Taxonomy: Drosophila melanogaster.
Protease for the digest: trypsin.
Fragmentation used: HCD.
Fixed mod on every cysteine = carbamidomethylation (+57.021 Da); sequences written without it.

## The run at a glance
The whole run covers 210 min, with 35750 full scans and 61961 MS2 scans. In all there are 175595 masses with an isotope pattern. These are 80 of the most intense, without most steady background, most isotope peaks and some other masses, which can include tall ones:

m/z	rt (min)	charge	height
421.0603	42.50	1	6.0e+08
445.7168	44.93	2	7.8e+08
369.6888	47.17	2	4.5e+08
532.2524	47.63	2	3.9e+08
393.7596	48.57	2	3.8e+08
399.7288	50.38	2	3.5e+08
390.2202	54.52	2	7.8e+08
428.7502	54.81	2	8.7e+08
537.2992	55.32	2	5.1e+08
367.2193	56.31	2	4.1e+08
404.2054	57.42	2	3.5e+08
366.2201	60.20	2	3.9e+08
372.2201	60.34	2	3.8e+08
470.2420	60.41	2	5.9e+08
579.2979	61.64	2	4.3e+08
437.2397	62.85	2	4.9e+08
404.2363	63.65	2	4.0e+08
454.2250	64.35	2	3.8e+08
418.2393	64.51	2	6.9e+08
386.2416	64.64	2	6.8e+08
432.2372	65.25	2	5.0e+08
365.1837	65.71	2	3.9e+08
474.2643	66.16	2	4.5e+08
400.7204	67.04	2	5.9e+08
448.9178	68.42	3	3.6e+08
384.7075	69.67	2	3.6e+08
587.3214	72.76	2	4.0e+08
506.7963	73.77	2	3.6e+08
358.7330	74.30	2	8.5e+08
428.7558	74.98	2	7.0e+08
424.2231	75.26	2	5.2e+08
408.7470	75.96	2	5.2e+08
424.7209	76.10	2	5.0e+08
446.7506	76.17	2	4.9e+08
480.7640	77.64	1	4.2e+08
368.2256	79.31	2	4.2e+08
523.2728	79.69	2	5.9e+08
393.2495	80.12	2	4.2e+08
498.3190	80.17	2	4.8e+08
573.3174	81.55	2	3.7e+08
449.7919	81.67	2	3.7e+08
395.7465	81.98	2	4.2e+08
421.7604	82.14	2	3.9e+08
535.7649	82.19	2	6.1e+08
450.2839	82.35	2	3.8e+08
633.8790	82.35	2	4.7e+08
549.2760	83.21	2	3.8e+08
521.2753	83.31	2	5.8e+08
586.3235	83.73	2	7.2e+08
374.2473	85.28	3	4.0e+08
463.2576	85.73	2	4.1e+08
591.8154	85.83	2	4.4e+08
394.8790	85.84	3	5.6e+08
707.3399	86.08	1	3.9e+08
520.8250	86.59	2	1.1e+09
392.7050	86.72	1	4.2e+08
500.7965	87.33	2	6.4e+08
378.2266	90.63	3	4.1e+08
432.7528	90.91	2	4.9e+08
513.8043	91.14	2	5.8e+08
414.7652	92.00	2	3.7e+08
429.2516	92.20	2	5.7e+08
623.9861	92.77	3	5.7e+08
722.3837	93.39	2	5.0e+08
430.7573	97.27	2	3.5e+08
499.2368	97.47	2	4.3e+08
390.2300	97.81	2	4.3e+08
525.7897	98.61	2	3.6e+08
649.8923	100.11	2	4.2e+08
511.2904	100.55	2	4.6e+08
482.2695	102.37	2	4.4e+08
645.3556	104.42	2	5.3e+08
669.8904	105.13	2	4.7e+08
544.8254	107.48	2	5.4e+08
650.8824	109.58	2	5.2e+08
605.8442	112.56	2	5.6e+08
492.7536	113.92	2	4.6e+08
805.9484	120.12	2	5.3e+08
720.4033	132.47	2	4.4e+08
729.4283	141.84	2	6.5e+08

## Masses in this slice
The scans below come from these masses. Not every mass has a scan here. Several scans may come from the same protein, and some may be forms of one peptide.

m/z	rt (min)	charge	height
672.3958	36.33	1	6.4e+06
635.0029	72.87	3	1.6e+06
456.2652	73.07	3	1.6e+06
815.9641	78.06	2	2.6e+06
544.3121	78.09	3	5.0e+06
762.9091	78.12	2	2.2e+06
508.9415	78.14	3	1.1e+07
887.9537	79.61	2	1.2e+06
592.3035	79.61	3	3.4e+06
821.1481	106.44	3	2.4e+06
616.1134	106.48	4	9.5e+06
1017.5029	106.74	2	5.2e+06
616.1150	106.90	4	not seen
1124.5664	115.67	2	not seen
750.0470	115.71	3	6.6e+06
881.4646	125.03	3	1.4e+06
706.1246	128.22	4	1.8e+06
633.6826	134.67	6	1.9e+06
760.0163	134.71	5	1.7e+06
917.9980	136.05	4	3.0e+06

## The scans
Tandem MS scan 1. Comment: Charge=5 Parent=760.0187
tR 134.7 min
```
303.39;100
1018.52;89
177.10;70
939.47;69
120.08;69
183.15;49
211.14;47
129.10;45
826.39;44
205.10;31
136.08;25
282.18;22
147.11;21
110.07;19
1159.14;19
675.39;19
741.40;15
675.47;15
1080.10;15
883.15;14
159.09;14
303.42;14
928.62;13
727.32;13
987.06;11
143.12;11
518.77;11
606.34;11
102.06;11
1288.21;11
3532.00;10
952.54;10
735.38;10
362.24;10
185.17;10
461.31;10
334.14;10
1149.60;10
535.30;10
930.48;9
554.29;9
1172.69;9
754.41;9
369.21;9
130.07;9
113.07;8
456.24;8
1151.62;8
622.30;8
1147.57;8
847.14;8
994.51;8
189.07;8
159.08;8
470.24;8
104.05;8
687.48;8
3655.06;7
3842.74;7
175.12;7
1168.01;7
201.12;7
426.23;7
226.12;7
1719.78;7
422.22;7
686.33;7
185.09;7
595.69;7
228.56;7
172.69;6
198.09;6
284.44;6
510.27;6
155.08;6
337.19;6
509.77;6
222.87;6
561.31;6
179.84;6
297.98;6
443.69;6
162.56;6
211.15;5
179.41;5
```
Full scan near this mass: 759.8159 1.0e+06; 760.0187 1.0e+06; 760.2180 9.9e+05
Assignments: y1 at 147.11; y3 at 362.24; y4 at 461.31; y6 at 687.48; y8 at 928.62; y10 at 1172.69; y17²⁺ at 987.06; y18²⁺ at 1080.10; y20²⁺ at 1159.14; y26³⁺ at 952.54; b2 at 205.10; b3 at 334.14; b7 at 727.32; b8 at 826.39; b9 at 939.47; b9²⁺ at 470.24; b10²⁺ at 518.77; y1-H2O at 129.10; b10-H2O at 1018.52; b10-H2O²⁺ at 509.77; a2 at 177.10; int. AS at 159.08; int. IP-CO at 183.15; int. IP at 211.14; int. PLA at 282.18; int. PLAS at 369.21; int. GQHV at 422.22; int. PLASG at 426.23; immonium E at 102.06; immonium H at 110.07; immonium F at 120.08; immonium Y at 136.08; immonium W at 159.09
Best candidate: GFEAGQHVIPLASGLGTWTTHAVYKEDQLLIVSKK picked at isotope +2
Certainty: 0.90
From: Enoyl-[acyl-carrier-protein] reductase, mitochondrial (Mecr, Q9V6U9)

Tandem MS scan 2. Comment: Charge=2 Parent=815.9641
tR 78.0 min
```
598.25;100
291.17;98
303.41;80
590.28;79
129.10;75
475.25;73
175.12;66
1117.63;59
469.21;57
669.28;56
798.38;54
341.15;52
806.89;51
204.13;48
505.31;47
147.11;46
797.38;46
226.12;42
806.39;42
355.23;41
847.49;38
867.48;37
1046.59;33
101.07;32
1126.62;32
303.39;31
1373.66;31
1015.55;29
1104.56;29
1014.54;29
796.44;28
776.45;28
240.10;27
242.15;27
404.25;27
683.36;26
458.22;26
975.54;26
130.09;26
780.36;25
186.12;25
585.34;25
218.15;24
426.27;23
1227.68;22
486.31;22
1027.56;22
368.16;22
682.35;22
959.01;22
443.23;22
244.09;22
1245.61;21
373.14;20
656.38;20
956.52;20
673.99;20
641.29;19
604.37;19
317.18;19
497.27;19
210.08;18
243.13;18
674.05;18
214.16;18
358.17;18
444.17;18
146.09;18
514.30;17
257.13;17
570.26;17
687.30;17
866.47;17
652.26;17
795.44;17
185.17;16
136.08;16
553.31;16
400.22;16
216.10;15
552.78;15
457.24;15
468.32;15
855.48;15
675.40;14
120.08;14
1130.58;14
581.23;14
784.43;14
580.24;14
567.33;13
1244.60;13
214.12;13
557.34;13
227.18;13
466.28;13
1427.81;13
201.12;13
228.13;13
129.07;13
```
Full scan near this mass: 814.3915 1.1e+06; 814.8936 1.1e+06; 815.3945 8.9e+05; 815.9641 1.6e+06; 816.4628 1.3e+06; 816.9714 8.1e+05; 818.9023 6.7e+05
Assignments: y1 at 147.11; y2 at 204.13; y3 at 291.17; y4 at 404.25; y5 at 505.31; y6 at 604.37; y8 at 776.45; y9 at 847.49; y10 at 975.54; y11 at 1046.59; y12 at 1117.63; b2 at 186.12; b5 at 514.30; b6 at 585.34; b7 at 656.38; b8 at 784.43; b9 at 855.48; b10 at 956.52; b11 at 1027.56; b12 at 1126.62; b13 at 1227.68; y1-H2O at 129.10; y1-NH3 at 130.09; b5-NH3 at 497.27; b6-H2O at 567.33; a5 at 486.31; a6 at 557.34; int. TNIA at 400.22; immonium Q at 101.07
Best candidate: KGTNIAAQATAVTISGK
Certainty: 0.99
From: Mitochondrial ribosomal protein S11 (mRpS11, Q9VEN6)
Further peaks fit a co-eluting peptide: QQQDDFAIESYKR [z=2] - y1 at 175.12; b2 at 257.13; y3 at 466.28; y4 at 553.31; y6 at 795.44; y7 at 866.47

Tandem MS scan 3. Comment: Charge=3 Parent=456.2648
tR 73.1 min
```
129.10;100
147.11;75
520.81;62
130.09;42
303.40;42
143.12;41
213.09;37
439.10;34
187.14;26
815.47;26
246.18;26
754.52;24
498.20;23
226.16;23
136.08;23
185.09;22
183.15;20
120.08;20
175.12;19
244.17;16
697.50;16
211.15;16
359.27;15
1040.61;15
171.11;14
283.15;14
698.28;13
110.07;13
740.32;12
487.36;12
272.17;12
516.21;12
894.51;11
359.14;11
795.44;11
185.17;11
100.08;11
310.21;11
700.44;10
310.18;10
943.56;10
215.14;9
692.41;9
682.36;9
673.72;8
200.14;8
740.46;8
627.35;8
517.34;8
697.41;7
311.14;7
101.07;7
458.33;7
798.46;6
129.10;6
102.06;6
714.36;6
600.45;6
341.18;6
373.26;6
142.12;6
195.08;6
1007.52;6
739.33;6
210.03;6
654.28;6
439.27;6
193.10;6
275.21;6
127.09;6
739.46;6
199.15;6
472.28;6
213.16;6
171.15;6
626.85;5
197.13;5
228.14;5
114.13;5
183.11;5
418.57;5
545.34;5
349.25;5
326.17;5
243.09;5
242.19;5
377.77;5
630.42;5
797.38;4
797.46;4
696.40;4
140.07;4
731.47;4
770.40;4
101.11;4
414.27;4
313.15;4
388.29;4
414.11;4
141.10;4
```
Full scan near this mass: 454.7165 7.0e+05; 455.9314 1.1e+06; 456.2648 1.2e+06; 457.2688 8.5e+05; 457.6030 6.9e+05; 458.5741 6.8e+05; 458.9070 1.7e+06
Assignments: y1 at 147.11; y2 at 246.18; y3 at 359.27; y4 at 458.33; y6 at 700.44; y7 at 815.47; y8 at 943.56; y8²⁺ at 472.28; y9 at 1040.61; y9²⁺ at 520.81; y11²⁺ at 626.85; b2 at 211.15; b3 at 326.17; b9 at 1007.52; y1-H2O at 129.10; y1-NH3 at 130.09; y7-H2O at 797.46; a2 at 183.15; int. DPK at 341.18; int. PKDNQV at 682.36; immonium Q at 101.07; immonium K at 101.11; y11²⁺ iso1 at 627.35; y7-H2O iso1 at 798.46
Best candidate: LPDPKDNQVLVK picked at isotope +1
Certainty: 0.99
From: Enoyl-[acyl-carrier-protein] reductase, mitochondrial (Mecr, Q9V6U9)

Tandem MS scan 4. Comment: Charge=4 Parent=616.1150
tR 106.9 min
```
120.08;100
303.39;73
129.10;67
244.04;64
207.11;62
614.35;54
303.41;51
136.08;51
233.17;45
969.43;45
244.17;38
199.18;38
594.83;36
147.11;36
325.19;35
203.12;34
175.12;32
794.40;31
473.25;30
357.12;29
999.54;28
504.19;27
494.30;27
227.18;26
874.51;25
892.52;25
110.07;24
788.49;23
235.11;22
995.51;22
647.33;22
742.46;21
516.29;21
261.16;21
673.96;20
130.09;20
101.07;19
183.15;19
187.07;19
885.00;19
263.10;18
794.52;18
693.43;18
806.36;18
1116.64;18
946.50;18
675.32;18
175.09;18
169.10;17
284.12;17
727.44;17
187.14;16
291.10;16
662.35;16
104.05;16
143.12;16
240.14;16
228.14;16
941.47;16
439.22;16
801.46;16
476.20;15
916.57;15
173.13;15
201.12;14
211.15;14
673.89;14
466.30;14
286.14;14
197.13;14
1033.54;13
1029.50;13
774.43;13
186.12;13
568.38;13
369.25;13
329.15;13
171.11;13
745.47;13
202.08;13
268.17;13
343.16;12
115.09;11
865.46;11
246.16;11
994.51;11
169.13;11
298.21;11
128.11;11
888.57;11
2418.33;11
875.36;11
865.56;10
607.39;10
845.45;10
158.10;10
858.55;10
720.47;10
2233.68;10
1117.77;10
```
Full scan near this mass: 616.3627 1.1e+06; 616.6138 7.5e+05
Assignments: y1 at 147.11; y2 at 244.17; y5 at 568.38; y8 at 916.57; y16²⁺ at 885.00; b2 at 227.18; b3 at 298.21; b4 at 369.25; b5 at 466.30; b7 at 693.43; y1-H2O at 129.10; y1-NH3 at 130.09; a2 at 199.18; immonium Q at 101.07; immonium Y at 136.08
Best candidate: ILAAPINPADINTIQGKYPVKPK
Certainty: 0.90
From: Enoyl-[acyl-carrier-protein] reductase, mitochondrial (Mecr, Q9V6U9)

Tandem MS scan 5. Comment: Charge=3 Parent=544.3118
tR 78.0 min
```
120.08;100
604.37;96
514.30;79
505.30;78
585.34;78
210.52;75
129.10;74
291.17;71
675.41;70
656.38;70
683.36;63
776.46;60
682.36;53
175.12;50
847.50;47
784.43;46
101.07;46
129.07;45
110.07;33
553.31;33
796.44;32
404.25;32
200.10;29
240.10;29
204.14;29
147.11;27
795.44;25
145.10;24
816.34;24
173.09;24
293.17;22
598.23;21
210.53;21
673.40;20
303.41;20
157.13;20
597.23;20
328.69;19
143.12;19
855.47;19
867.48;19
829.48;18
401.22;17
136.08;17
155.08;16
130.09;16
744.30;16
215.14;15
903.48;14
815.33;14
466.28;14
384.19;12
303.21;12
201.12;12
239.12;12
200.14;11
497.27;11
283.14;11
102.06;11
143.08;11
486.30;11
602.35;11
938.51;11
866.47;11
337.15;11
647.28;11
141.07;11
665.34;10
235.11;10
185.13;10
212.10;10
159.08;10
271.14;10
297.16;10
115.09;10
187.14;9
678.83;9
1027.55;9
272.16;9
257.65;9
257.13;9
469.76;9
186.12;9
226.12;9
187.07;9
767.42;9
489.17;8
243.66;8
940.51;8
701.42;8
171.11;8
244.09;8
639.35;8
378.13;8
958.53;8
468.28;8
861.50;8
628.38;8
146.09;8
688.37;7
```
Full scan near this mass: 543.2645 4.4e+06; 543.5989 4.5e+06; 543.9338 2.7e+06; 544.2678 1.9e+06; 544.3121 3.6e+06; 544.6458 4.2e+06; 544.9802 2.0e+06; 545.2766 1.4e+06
The same neutral mass as scan 2, in a different charge state and at about the same time. The peaks in common include that scan's y1, y2, y3, y4, y5, y6, y8 and y9.
Assignments: y1 at 147.11; y2 at 204.14; y3 at 291.17; y4 at 404.25; y5 at 505.30; y6 at 604.37; y7 at 675.41; y8 at 776.46; y9 at 847.50; b2 at 186.12; b4 at 401.22; b5 at 514.30; b5²⁺ at 257.65; b6 at 585.34; b6²⁺ at 293.17; b7 at 656.38; b7²⁺ at 328.69; b8 at 784.43; b9 at 855.47; b11 at 1027.55; y1-H2O at 129.10; y1-NH3 at 130.09; y9-H2O at 829.48; y10-NH3 at 958.53; b4-NH3 at 384.19; b5-NH3 at 497.27; b7-NH3 at 639.35; b10-H2O at 938.51; b10-H2O²⁺ at 469.76; a5 at 486.30; a7 at 628.38; int. AA-CO at 115.09; int. GT-H2O at 141.07; int. AA at 143.08; int. AV-CO at 143.12; int. AT-CO at 145.10; int. AT-H2O at 155.08; int. IA-CO at 157.13; int. GT at 159.08; int. AV at 171.11; int. AT at 173.09; int. IA at 185.13; int. TI-CO at 187.14; int. AQ at 200.10; int. VT at 201.12; int. TI at 215.14; int. AAQ at 271.14; int. TAV at 272.16; immonium Q at 101.07
Best candidate: KGTNIAAQATAVTISGK
Certainty: 0.99
From: Mitochondrial ribosomal protein S11 (mRpS11, Q9VEN6)

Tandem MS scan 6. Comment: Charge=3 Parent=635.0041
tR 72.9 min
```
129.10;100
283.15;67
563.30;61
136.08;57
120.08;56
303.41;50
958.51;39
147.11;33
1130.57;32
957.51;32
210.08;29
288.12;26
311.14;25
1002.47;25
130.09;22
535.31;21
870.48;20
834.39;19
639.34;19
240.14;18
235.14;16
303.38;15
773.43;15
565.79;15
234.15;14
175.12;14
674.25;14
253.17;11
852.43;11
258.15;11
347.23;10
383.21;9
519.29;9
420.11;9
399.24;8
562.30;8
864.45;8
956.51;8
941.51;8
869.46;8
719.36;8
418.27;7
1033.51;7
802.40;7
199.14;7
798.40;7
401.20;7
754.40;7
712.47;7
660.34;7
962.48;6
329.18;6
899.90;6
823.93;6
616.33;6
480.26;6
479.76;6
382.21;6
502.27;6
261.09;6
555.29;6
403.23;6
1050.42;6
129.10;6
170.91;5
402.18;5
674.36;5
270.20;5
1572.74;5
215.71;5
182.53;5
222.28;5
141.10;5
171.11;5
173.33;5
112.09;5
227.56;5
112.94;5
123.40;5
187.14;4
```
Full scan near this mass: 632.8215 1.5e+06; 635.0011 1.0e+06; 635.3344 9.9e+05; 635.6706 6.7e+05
Assignments: y1 at 147.11; y7 at 719.36; y8 at 834.39; y9 at 962.48; y10 at 1033.51; y11 at 1130.57; y11²⁺ at 565.79; b2 at 258.15; b4 at 502.27; b6 at 660.34; b7 at 773.43; b8 at 870.48; b9 at 941.51; b10²⁺ at 535.31; y1-H2O at 129.10; y1-NH3 at 130.09; b2-H2O at 240.14; b5-H2O at 555.29; int. EGT at 288.12
Best candidate: KEMLASLPAKDEGTVGEK
Certainty: 0.99
From: Mitochondrial ribosomal protein S11 (mRpS11, Q9VEN6)

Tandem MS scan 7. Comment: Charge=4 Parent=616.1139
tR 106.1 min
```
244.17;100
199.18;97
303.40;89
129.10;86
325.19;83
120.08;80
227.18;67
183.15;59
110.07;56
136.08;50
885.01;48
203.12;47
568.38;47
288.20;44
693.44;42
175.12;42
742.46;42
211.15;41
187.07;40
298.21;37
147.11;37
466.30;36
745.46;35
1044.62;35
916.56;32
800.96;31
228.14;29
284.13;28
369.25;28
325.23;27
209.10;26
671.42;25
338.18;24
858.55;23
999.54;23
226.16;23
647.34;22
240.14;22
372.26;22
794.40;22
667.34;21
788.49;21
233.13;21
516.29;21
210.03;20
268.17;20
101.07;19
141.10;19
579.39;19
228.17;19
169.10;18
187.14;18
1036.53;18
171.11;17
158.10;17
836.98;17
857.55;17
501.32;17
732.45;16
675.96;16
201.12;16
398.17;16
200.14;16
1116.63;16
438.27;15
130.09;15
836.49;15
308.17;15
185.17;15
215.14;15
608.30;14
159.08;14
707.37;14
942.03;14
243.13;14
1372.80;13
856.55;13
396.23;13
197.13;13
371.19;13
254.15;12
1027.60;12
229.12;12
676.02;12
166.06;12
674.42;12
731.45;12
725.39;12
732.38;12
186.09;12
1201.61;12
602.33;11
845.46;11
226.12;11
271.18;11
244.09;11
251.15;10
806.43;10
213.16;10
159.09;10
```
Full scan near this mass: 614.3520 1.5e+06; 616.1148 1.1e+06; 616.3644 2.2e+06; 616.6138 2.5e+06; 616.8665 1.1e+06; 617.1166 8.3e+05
The same precursor as scan 4. Recurring here: that scan's b4, b5, b7, y1, y2, y5, y8 and y16²⁺.
Assignments: y1 at 147.11; y2 at 244.17; y3 at 372.26; y5 at 568.38; y6 at 731.45; y8 at 916.56; y9 at 1044.62; y12 at 1372.80; y14²⁺ at 800.96; y16²⁺ at 885.01; y17²⁺ at 942.03; b2 at 227.18; b3 at 298.21; b4 at 369.25; b5 at 466.30; b6 at 579.39; b7 at 693.44; y1-H2O at 129.10; y1-NH3 at 130.09; y2-H2O at 226.16; y9-NH3 at 1027.60; a2 at 199.18; int. AAP at 240.14; int. PAD at 284.13; int. PIN at 325.19; int. PVK at 325.23; int. APIN at 396.23; int. NPAD at 398.17; int. PINPAD at 608.30; immonium Q at 101.07; immonium Y at 136.08
Best candidate: ILAAPINPADINTIQGKYPVKPK
Certainty: 0.99
From: Enoyl-[acyl-carrier-protein] reductase, mitochondrial (Mecr, Q9V6U9)

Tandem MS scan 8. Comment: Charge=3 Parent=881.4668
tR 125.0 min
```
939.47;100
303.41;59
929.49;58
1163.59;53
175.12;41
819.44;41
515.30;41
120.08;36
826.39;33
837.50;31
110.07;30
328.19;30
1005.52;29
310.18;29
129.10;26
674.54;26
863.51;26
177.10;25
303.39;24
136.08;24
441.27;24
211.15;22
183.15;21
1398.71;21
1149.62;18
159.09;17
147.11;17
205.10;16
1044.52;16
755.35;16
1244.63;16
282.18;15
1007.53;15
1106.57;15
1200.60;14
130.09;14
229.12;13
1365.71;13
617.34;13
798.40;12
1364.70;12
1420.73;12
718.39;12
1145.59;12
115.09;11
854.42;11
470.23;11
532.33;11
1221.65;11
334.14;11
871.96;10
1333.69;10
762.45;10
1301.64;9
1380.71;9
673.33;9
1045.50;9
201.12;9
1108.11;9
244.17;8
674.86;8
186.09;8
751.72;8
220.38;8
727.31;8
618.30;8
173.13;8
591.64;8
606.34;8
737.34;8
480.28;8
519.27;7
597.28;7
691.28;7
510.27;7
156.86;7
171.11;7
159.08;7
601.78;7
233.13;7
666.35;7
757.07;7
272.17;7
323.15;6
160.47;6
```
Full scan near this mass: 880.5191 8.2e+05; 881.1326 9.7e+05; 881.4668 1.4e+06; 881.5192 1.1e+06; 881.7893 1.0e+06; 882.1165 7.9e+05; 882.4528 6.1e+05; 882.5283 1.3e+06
Assignments: y1 at 147.11; y2 at 310.18; y4 at 480.28; y5 at 617.34; y6 at 718.39; y7 at 819.44; y8 at 1005.52; y9 at 1106.57; y10 at 1163.59; y12 at 1333.69; y13 at 1420.73; b2 at 205.10; b3 at 334.14; b7 at 727.31; b8 at 826.39; b9 at 939.47; b11 at 1149.62; b14 at 1364.70; y1-H2O at 129.10; y1-NH3 at 130.09; y10-H2O at 1145.59; a2 at 177.10; a8 at 798.40; int. AS at 159.08; int. GL at 171.11; int. IP-CO at 183.15; int. GQ at 186.09; int. IP at 211.15; int. PLA at 282.18; int. GQH at 323.15; immonium H at 110.07; immonium F at 120.08; immonium Y at 136.08; immonium W at 159.09; b14 iso1 at 1365.71
Best candidate: GFEAGQHVIPLASGLGTWTTHAVYK picked at isotope +2
Certainty: 0.99
From: Enoyl-[acyl-carrier-protein] reductase, mitochondrial (Mecr, Q9V6U9)

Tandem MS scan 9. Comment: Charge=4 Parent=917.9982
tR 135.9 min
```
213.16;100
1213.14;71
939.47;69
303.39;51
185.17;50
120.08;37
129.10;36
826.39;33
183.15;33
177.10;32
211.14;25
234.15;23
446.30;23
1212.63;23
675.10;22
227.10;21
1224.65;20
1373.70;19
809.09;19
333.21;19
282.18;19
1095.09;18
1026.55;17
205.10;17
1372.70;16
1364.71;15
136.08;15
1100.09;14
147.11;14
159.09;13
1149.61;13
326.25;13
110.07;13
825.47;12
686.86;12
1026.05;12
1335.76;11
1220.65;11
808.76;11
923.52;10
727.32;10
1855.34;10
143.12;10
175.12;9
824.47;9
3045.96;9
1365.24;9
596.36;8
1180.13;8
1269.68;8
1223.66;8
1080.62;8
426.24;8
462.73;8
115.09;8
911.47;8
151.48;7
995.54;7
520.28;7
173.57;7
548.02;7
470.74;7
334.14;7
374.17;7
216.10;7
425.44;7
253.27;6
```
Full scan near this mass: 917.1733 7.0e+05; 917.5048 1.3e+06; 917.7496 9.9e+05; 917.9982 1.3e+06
Assignments: y1 at 147.11; y2 at 234.15; y3 at 333.21; y4 at 446.30; y11 at 1335.76; y19²⁺ at 1095.09; y21²⁺ at 1180.13; y22²⁺ at 1223.66; b2 at 205.10; b3 at 334.14; b7 at 727.32; b8 at 826.39; b9 at 939.47; b11 at 1149.61; b12 at 1220.65; b14 at 1364.71; b18²⁺ at 911.47; y1-H2O at 129.10; a2 at 177.10; int. ASG at 216.10; int. PLA at 282.18; int. LIV at 326.25; int. PLASG at 426.24; int. VYKE at 520.28; immonium H at 110.07; immonium F at 120.08; immonium Y at 136.08; immonium W at 159.09
Best candidate: GFEAGQHVIPLASGLGTWTTHAVYKEDQLLIVSK picked at isotope +3
Certainty: 0.90
From: Enoyl-[acyl-carrier-protein] reductase, mitochondrial (Mecr, Q9V6U9)

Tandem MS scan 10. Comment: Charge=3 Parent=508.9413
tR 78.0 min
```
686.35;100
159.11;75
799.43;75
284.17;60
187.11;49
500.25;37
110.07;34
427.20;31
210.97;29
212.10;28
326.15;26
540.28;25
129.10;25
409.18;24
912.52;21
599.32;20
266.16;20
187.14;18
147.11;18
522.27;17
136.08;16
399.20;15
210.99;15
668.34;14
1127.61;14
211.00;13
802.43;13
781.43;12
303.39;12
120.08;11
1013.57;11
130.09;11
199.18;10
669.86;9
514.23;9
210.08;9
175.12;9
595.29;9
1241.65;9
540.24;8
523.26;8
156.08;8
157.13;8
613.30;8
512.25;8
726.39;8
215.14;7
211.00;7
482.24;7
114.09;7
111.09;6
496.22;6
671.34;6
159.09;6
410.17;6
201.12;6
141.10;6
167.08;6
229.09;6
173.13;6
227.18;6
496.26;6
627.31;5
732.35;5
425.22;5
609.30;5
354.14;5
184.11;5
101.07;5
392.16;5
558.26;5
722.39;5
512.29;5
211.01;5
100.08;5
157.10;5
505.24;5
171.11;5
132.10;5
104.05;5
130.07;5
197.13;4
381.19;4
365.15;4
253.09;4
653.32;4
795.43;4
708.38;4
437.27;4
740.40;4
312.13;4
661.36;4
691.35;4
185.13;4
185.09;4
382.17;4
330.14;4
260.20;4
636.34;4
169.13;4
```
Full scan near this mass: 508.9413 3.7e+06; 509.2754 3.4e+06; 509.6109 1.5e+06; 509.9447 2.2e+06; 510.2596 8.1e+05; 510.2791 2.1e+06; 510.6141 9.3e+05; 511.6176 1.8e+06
Assignments: y1 at 147.11; y2 at 284.17; y3 at 399.20; y4 at 500.25; y5 at 599.32; y6 at 686.35; y7 at 799.43; y8 at 912.52; y9 at 1013.57; y10 at 1127.61; y12²⁺ at 669.86; b2 at 187.11; b5 at 512.25; b6 at 613.30; b12 at 1241.65; y1-H2O at 129.10; y1-NH3 at 130.09; y2-H2O at 266.16; y3-H2O at 381.19; y3-NH3 at 382.17; y4-H2O at 482.24; y6-H2O at 668.34; y7-H2O at 781.43; b6-H2O at 595.29; a2 at 159.11; int. SP-CO at 157.10; int. SP-H2O at 167.08; int. IS-CO at 173.13; int. PN-CO at 184.11; int. SP at 185.09; int. TI-CO at 187.14; int. TI-H2O at 197.13; int. II-CO at 199.18; int. IS at 201.12; int. PN at 212.10; int. TI at 215.14; int. II at 227.18; int. NN at 229.09; int. DH at 253.09; int. NNT-H2O at 312.13; int. PNN at 326.15; int. NNT at 330.14; int. TDH at 354.14; int. PNNT at 427.20; int. PNNTI at 540.28; immonium H at 110.07
Best candidate: VSPNNTIISVTDHK
Certainty: 0.99
From: Mitochondrial ribosomal protein S11 (mRpS11, Q9VEN6)

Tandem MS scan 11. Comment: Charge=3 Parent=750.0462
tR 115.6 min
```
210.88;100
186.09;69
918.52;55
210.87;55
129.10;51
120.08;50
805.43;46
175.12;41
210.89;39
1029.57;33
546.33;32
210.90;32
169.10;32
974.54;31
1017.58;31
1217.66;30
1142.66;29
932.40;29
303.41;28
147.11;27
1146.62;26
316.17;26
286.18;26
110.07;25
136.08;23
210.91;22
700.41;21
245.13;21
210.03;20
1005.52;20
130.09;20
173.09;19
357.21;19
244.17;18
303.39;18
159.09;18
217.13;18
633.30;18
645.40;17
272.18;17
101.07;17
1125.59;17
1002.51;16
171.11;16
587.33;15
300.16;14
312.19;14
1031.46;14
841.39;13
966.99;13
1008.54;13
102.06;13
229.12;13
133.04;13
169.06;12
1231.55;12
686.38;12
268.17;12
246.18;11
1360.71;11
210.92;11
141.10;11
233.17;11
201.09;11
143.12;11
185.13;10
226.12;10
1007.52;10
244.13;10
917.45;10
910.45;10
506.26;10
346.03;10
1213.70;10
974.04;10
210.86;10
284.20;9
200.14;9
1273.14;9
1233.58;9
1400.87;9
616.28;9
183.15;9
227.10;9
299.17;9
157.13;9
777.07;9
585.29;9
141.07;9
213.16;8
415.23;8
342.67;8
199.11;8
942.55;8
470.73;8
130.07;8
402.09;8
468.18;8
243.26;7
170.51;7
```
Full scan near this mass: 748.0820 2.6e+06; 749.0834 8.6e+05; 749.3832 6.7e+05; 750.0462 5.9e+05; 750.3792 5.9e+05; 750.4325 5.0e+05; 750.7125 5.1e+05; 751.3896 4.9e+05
Assignments: y1 at 147.11; y2 at 246.18; y5 at 546.33; y6 at 645.40; y7 at 805.43; y8 at 918.52; y9 at 1017.58; y10 at 1146.62; y11 at 1217.66; y17²⁺ at 917.45; y18²⁺ at 966.99; y19²⁺ at 1002.51; b2 at 245.13; b3 at 316.17; b4 at 415.23; b9 at 932.40; b10 at 1031.46; b12 at 1231.55; y1-H2O at 129.10; y1-NH3 at 130.09; a2 at 217.13; int. PAV at 268.17; int. VAE at 300.16; immonium E at 102.06; immonium F at 120.08; immonium C(cam) at 133.04
Best candidate: FPAVGGNECVAEVICVGDKVK
Certainty: 0.99
From: Enoyl-[acyl-carrier-protein] reductase, mitochondrial (Mecr, Q9V6U9)

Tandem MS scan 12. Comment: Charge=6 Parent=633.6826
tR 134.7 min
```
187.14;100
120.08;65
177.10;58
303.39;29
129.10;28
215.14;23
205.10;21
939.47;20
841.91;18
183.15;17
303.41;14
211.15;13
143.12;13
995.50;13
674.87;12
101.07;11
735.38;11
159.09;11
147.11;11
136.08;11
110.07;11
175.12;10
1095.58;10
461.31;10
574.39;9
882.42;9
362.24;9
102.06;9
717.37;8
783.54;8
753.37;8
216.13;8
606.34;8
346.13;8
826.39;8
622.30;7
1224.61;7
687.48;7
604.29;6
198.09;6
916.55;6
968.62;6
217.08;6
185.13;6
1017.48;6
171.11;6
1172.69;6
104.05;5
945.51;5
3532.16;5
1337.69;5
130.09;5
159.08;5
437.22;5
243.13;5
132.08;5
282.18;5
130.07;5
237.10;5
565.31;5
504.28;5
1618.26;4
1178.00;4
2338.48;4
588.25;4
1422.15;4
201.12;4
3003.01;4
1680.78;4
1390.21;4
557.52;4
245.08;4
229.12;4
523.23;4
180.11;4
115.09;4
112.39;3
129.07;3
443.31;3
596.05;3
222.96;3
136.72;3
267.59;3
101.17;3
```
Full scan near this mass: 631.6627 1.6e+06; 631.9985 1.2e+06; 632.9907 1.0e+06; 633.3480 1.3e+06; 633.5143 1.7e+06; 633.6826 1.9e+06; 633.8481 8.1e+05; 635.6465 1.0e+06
Assignments: y1 at 147.11; y3 at 362.24; y4 at 461.31; y5 at 574.39; y6 at 687.48; y10 at 1172.69; b2 at 205.10; b8 at 826.39; b9 at 939.47; y1-H2O at 129.10; y1-NH3 at 130.09; y7-NH3 at 783.54; a2 at 177.10; int. PLA at 282.18; immonium Q at 101.07; immonium E at 102.06; immonium H at 110.07; immonium F at 120.08; immonium Y at 136.08; immonium W at 159.09
Best candidate: GFEAGQHVIPLASGLGTWTTHAVYKEDQLLIVSKK picked at isotope +3
Certainty: 0.90
From: Enoyl-[acyl-carrier-protein] reductase, mitochondrial (Mecr, Q9V6U9)

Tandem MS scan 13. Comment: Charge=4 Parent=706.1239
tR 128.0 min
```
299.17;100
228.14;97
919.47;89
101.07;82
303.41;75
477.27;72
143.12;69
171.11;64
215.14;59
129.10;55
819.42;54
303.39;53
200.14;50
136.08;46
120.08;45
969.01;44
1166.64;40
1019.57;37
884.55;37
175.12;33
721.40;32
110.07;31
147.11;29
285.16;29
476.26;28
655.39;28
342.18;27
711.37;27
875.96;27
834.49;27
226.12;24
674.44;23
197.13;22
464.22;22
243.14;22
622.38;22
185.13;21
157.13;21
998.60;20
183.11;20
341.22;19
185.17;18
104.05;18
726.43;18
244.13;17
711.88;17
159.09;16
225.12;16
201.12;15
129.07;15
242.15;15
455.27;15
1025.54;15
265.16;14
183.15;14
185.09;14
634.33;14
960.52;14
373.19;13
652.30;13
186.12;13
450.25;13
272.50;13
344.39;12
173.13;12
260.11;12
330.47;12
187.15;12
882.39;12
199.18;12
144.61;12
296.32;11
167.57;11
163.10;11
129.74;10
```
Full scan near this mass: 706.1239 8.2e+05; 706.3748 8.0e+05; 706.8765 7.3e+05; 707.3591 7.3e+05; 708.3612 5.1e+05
Assignments: y1 at 175.12; y5 at 622.38; y12²⁺ at 711.37; y14²⁺ at 819.42; y15²⁺ at 875.96; y16²⁺ at 919.47; y17²⁺ at 969.01; y18²⁺ at 1025.54; b2 at 171.11; b3 at 299.17; b12-NH3 at 1166.64; a2 at 143.12; int. GGL at 228.14; int. GLN at 285.16; int. LNI at 341.22; int. GGLN at 342.18; int. LQM at 373.19; immonium Q at 101.07; immonium M at 104.05; immonium H at 110.07; immonium F at 120.08
Best candidate: GLQMGGLNIVSITDNTHVSFNPPRPR picked at isotope +1
Certainty: 0.85
From: Mitochondrial ribosomal protein S11 (mRpS11, Q9VEN6)

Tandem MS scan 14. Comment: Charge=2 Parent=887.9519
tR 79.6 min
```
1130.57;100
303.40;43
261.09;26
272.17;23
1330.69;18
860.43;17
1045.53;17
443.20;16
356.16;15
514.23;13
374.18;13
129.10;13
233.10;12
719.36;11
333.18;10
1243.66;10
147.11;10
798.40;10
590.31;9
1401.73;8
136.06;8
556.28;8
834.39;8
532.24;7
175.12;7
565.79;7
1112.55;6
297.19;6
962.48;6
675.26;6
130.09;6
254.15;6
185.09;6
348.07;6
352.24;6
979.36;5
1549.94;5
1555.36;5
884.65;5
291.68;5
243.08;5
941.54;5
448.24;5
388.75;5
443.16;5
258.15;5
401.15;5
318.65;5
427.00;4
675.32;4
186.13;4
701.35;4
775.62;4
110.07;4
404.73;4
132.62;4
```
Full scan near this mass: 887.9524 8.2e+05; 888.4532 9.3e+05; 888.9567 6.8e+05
Against scan 6, this peptide measures about 128.10 Da lighter. Shared peaks include that scan's y1, y7, y8, y9, y11 and y11²⁺. Shifted by that mass: that scan's b4 to 374.18 (b3 here), b6 to 532.24 (b5 here).
Assignments: y1 at 147.11; y3 at 333.18; y6 at 590.31; y7 at 719.36; y8 at 834.39; y9 at 962.48; y11 at 1130.57; y11²⁺ at 565.79; y12 at 1243.66; y13 at 1330.69; y14 at 1401.73; b2 at 261.09; b3 at 374.18; b5 at 532.24; y1-H2O at 129.10; y1-NH3 at 130.09; y2-H2O at 258.15; y11-H2O at 1112.55; b2-H2O at 243.08; b3-H2O at 356.16; b5-H2O at 514.23; a2 at 233.10; int. PAK at 297.19
Best candidate: EMLASLPAKDEGTVGEK
Certainty: 0.99
From: Mitochondrial ribosomal protein S11 (mRpS11, Q9VEN6)

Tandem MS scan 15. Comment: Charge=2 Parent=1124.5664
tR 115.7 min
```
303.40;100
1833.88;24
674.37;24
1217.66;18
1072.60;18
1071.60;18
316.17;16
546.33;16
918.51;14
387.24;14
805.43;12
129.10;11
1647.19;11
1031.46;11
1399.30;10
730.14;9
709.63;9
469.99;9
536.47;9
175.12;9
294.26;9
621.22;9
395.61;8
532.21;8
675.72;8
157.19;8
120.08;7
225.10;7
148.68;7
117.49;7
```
Same neutral mass as scan 11, in a different charge state and at about the same time. The peaks in common include scan 11's b3, b10, y5, y7, y8 and y11.
Assignments: y5 at 546.33; y7 at 805.43; y8 at 918.51; y11 at 1217.66; y17 at 1833.88; b3 at 316.17; b10 at 1031.46; y1-H2O at 129.10; immonium F at 120.08
Best candidate: FPAVGGNECVAEVICVGDKVK
Certainty: 0.90
From: Enoyl-[acyl-carrier-protein] reductase, mitochondrial (Mecr, Q9V6U9)

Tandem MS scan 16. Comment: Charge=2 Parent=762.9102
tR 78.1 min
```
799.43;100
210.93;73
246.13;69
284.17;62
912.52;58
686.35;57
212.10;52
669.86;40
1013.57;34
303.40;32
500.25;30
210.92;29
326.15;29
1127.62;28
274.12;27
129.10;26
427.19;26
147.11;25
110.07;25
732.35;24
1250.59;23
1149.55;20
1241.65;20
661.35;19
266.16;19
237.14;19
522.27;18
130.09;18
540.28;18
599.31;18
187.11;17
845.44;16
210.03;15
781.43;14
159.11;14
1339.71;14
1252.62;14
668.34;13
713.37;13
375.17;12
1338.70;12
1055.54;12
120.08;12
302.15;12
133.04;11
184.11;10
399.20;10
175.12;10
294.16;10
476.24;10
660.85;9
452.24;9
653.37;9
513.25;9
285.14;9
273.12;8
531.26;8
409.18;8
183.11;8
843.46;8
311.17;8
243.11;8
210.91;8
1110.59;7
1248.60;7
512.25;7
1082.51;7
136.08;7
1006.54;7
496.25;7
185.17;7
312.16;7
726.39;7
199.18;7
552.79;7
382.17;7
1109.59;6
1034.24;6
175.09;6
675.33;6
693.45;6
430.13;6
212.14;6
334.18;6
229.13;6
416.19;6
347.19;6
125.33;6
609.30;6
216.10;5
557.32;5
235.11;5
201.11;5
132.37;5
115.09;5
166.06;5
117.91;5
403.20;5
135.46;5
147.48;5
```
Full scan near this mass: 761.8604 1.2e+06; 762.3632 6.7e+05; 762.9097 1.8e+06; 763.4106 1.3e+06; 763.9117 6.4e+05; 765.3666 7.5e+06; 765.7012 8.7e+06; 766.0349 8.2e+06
Same neutral mass as scan 10, at another charge and at about the same time. The peaks in common include that scan's y4, y5, y6, y7, y8, y9, y10 and y12²⁺.
Assignments: y1 at 147.11; y2 at 284.17; y3 at 399.20; y4 at 500.25; y5 at 599.31; y6 at 686.35; y7 at 799.43; y8 at 912.52; y9 at 1013.57; y10 at 1127.62; y12 at 1338.70; y12²⁺ at 669.86; y13²⁺ at 713.37; b2 at 187.11; b5 at 512.25; b12 at 1241.65; y1-H2O at 129.10; y1-NH3 at 130.09; y2-H2O at 266.16; y3-NH3 at 382.17; y6-H2O at 668.34; y7-H2O at 781.43; y10-NH3 at 1110.59; y12-H2O²⁺ at 660.85; y12-NH3²⁺ at 661.35; b11-NH3 at 1109.59; a2 at 159.11; int. PN-CO at 184.11; int. PN at 212.10; int. NT at 216.10; int. PNN at 326.15; int. PNNT at 427.19; int. PNNTI at 540.28; int. PNNTII at 653.37; immonium H at 110.07; y12 iso1 at 1339.71
Best candidate: VSPNNTIISVTDHK
Certainty: 0.99
From: Mitochondrial ribosomal protein S11 (mRpS11, Q9VEN6)

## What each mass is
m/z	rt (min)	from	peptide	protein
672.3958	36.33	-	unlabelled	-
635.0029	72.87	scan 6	KEMLASLPAKDEGTVGEK	mRpS11
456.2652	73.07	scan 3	LPDPKDNQVLVK picked at isotope +1	Mecr
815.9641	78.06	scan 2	KGTNIAAQATAVTISGK	mRpS11
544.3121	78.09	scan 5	KGTNIAAQATAVTISGK	mRpS11
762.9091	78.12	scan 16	VSPNNTIISVTDHK	mRpS11
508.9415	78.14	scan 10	VSPNNTIISVTDHK	mRpS11
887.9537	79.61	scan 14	EMLASLPAKDEGTVGEK	mRpS11
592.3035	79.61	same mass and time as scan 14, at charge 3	EMLASLPAKDEGTVGEK	mRpS11
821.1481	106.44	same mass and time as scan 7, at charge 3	ILAAPINPADINTIQGKYPVKPK	Mecr
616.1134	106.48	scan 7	ILAAPINPADINTIQGKYPVKPK	Mecr
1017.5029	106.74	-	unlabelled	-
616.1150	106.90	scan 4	ILAAPINPADINTIQGKYPVKPK	Mecr
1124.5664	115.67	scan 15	FPAVGGNECVAEVICVGDKVK	Mecr
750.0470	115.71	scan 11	FPAVGGNECVAEVICVGDKVK	Mecr
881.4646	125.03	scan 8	GFEAGQHVIPLASGLGTWTTHAVYK picked at isotope +2	Mecr
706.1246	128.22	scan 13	GLQMGGLNIVSITDNTHVSFNPPRPR picked at isotope +1	mRpS11
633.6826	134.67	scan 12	GFEAGQHVIPLASGLGTWTTHAVYKEDQLLIVSKK picked at isotope +3	Mecr
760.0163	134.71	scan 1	GFEAGQHVIPLASGLGTWTTHAVYKEDQLLIVSKK picked at isotope +2	Mecr
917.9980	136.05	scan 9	GFEAGQHVIPLASGLGTWTTHAVYKEDQLLIVSK picked at isotope +3	Mecr

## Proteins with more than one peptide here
- Scans 1, 3, 4, 7, 8, 9, 11, 12 and 15: 6 peptides of Enoyl-[acyl-carrier-protein] reductase, mitochondrial (Mecr, Q9V6U9). These scans cover residues 45-135 of its 357 residues.
- Scans 2, 5, 6, 10, 13, 14 and 16: 5 peptides of Mitochondrial ribosomal protein S11 (mRpS11, Q9VEN6). These scans cover residues 39-56, 96-109, 128-144 and 170-195 of its 200 residues.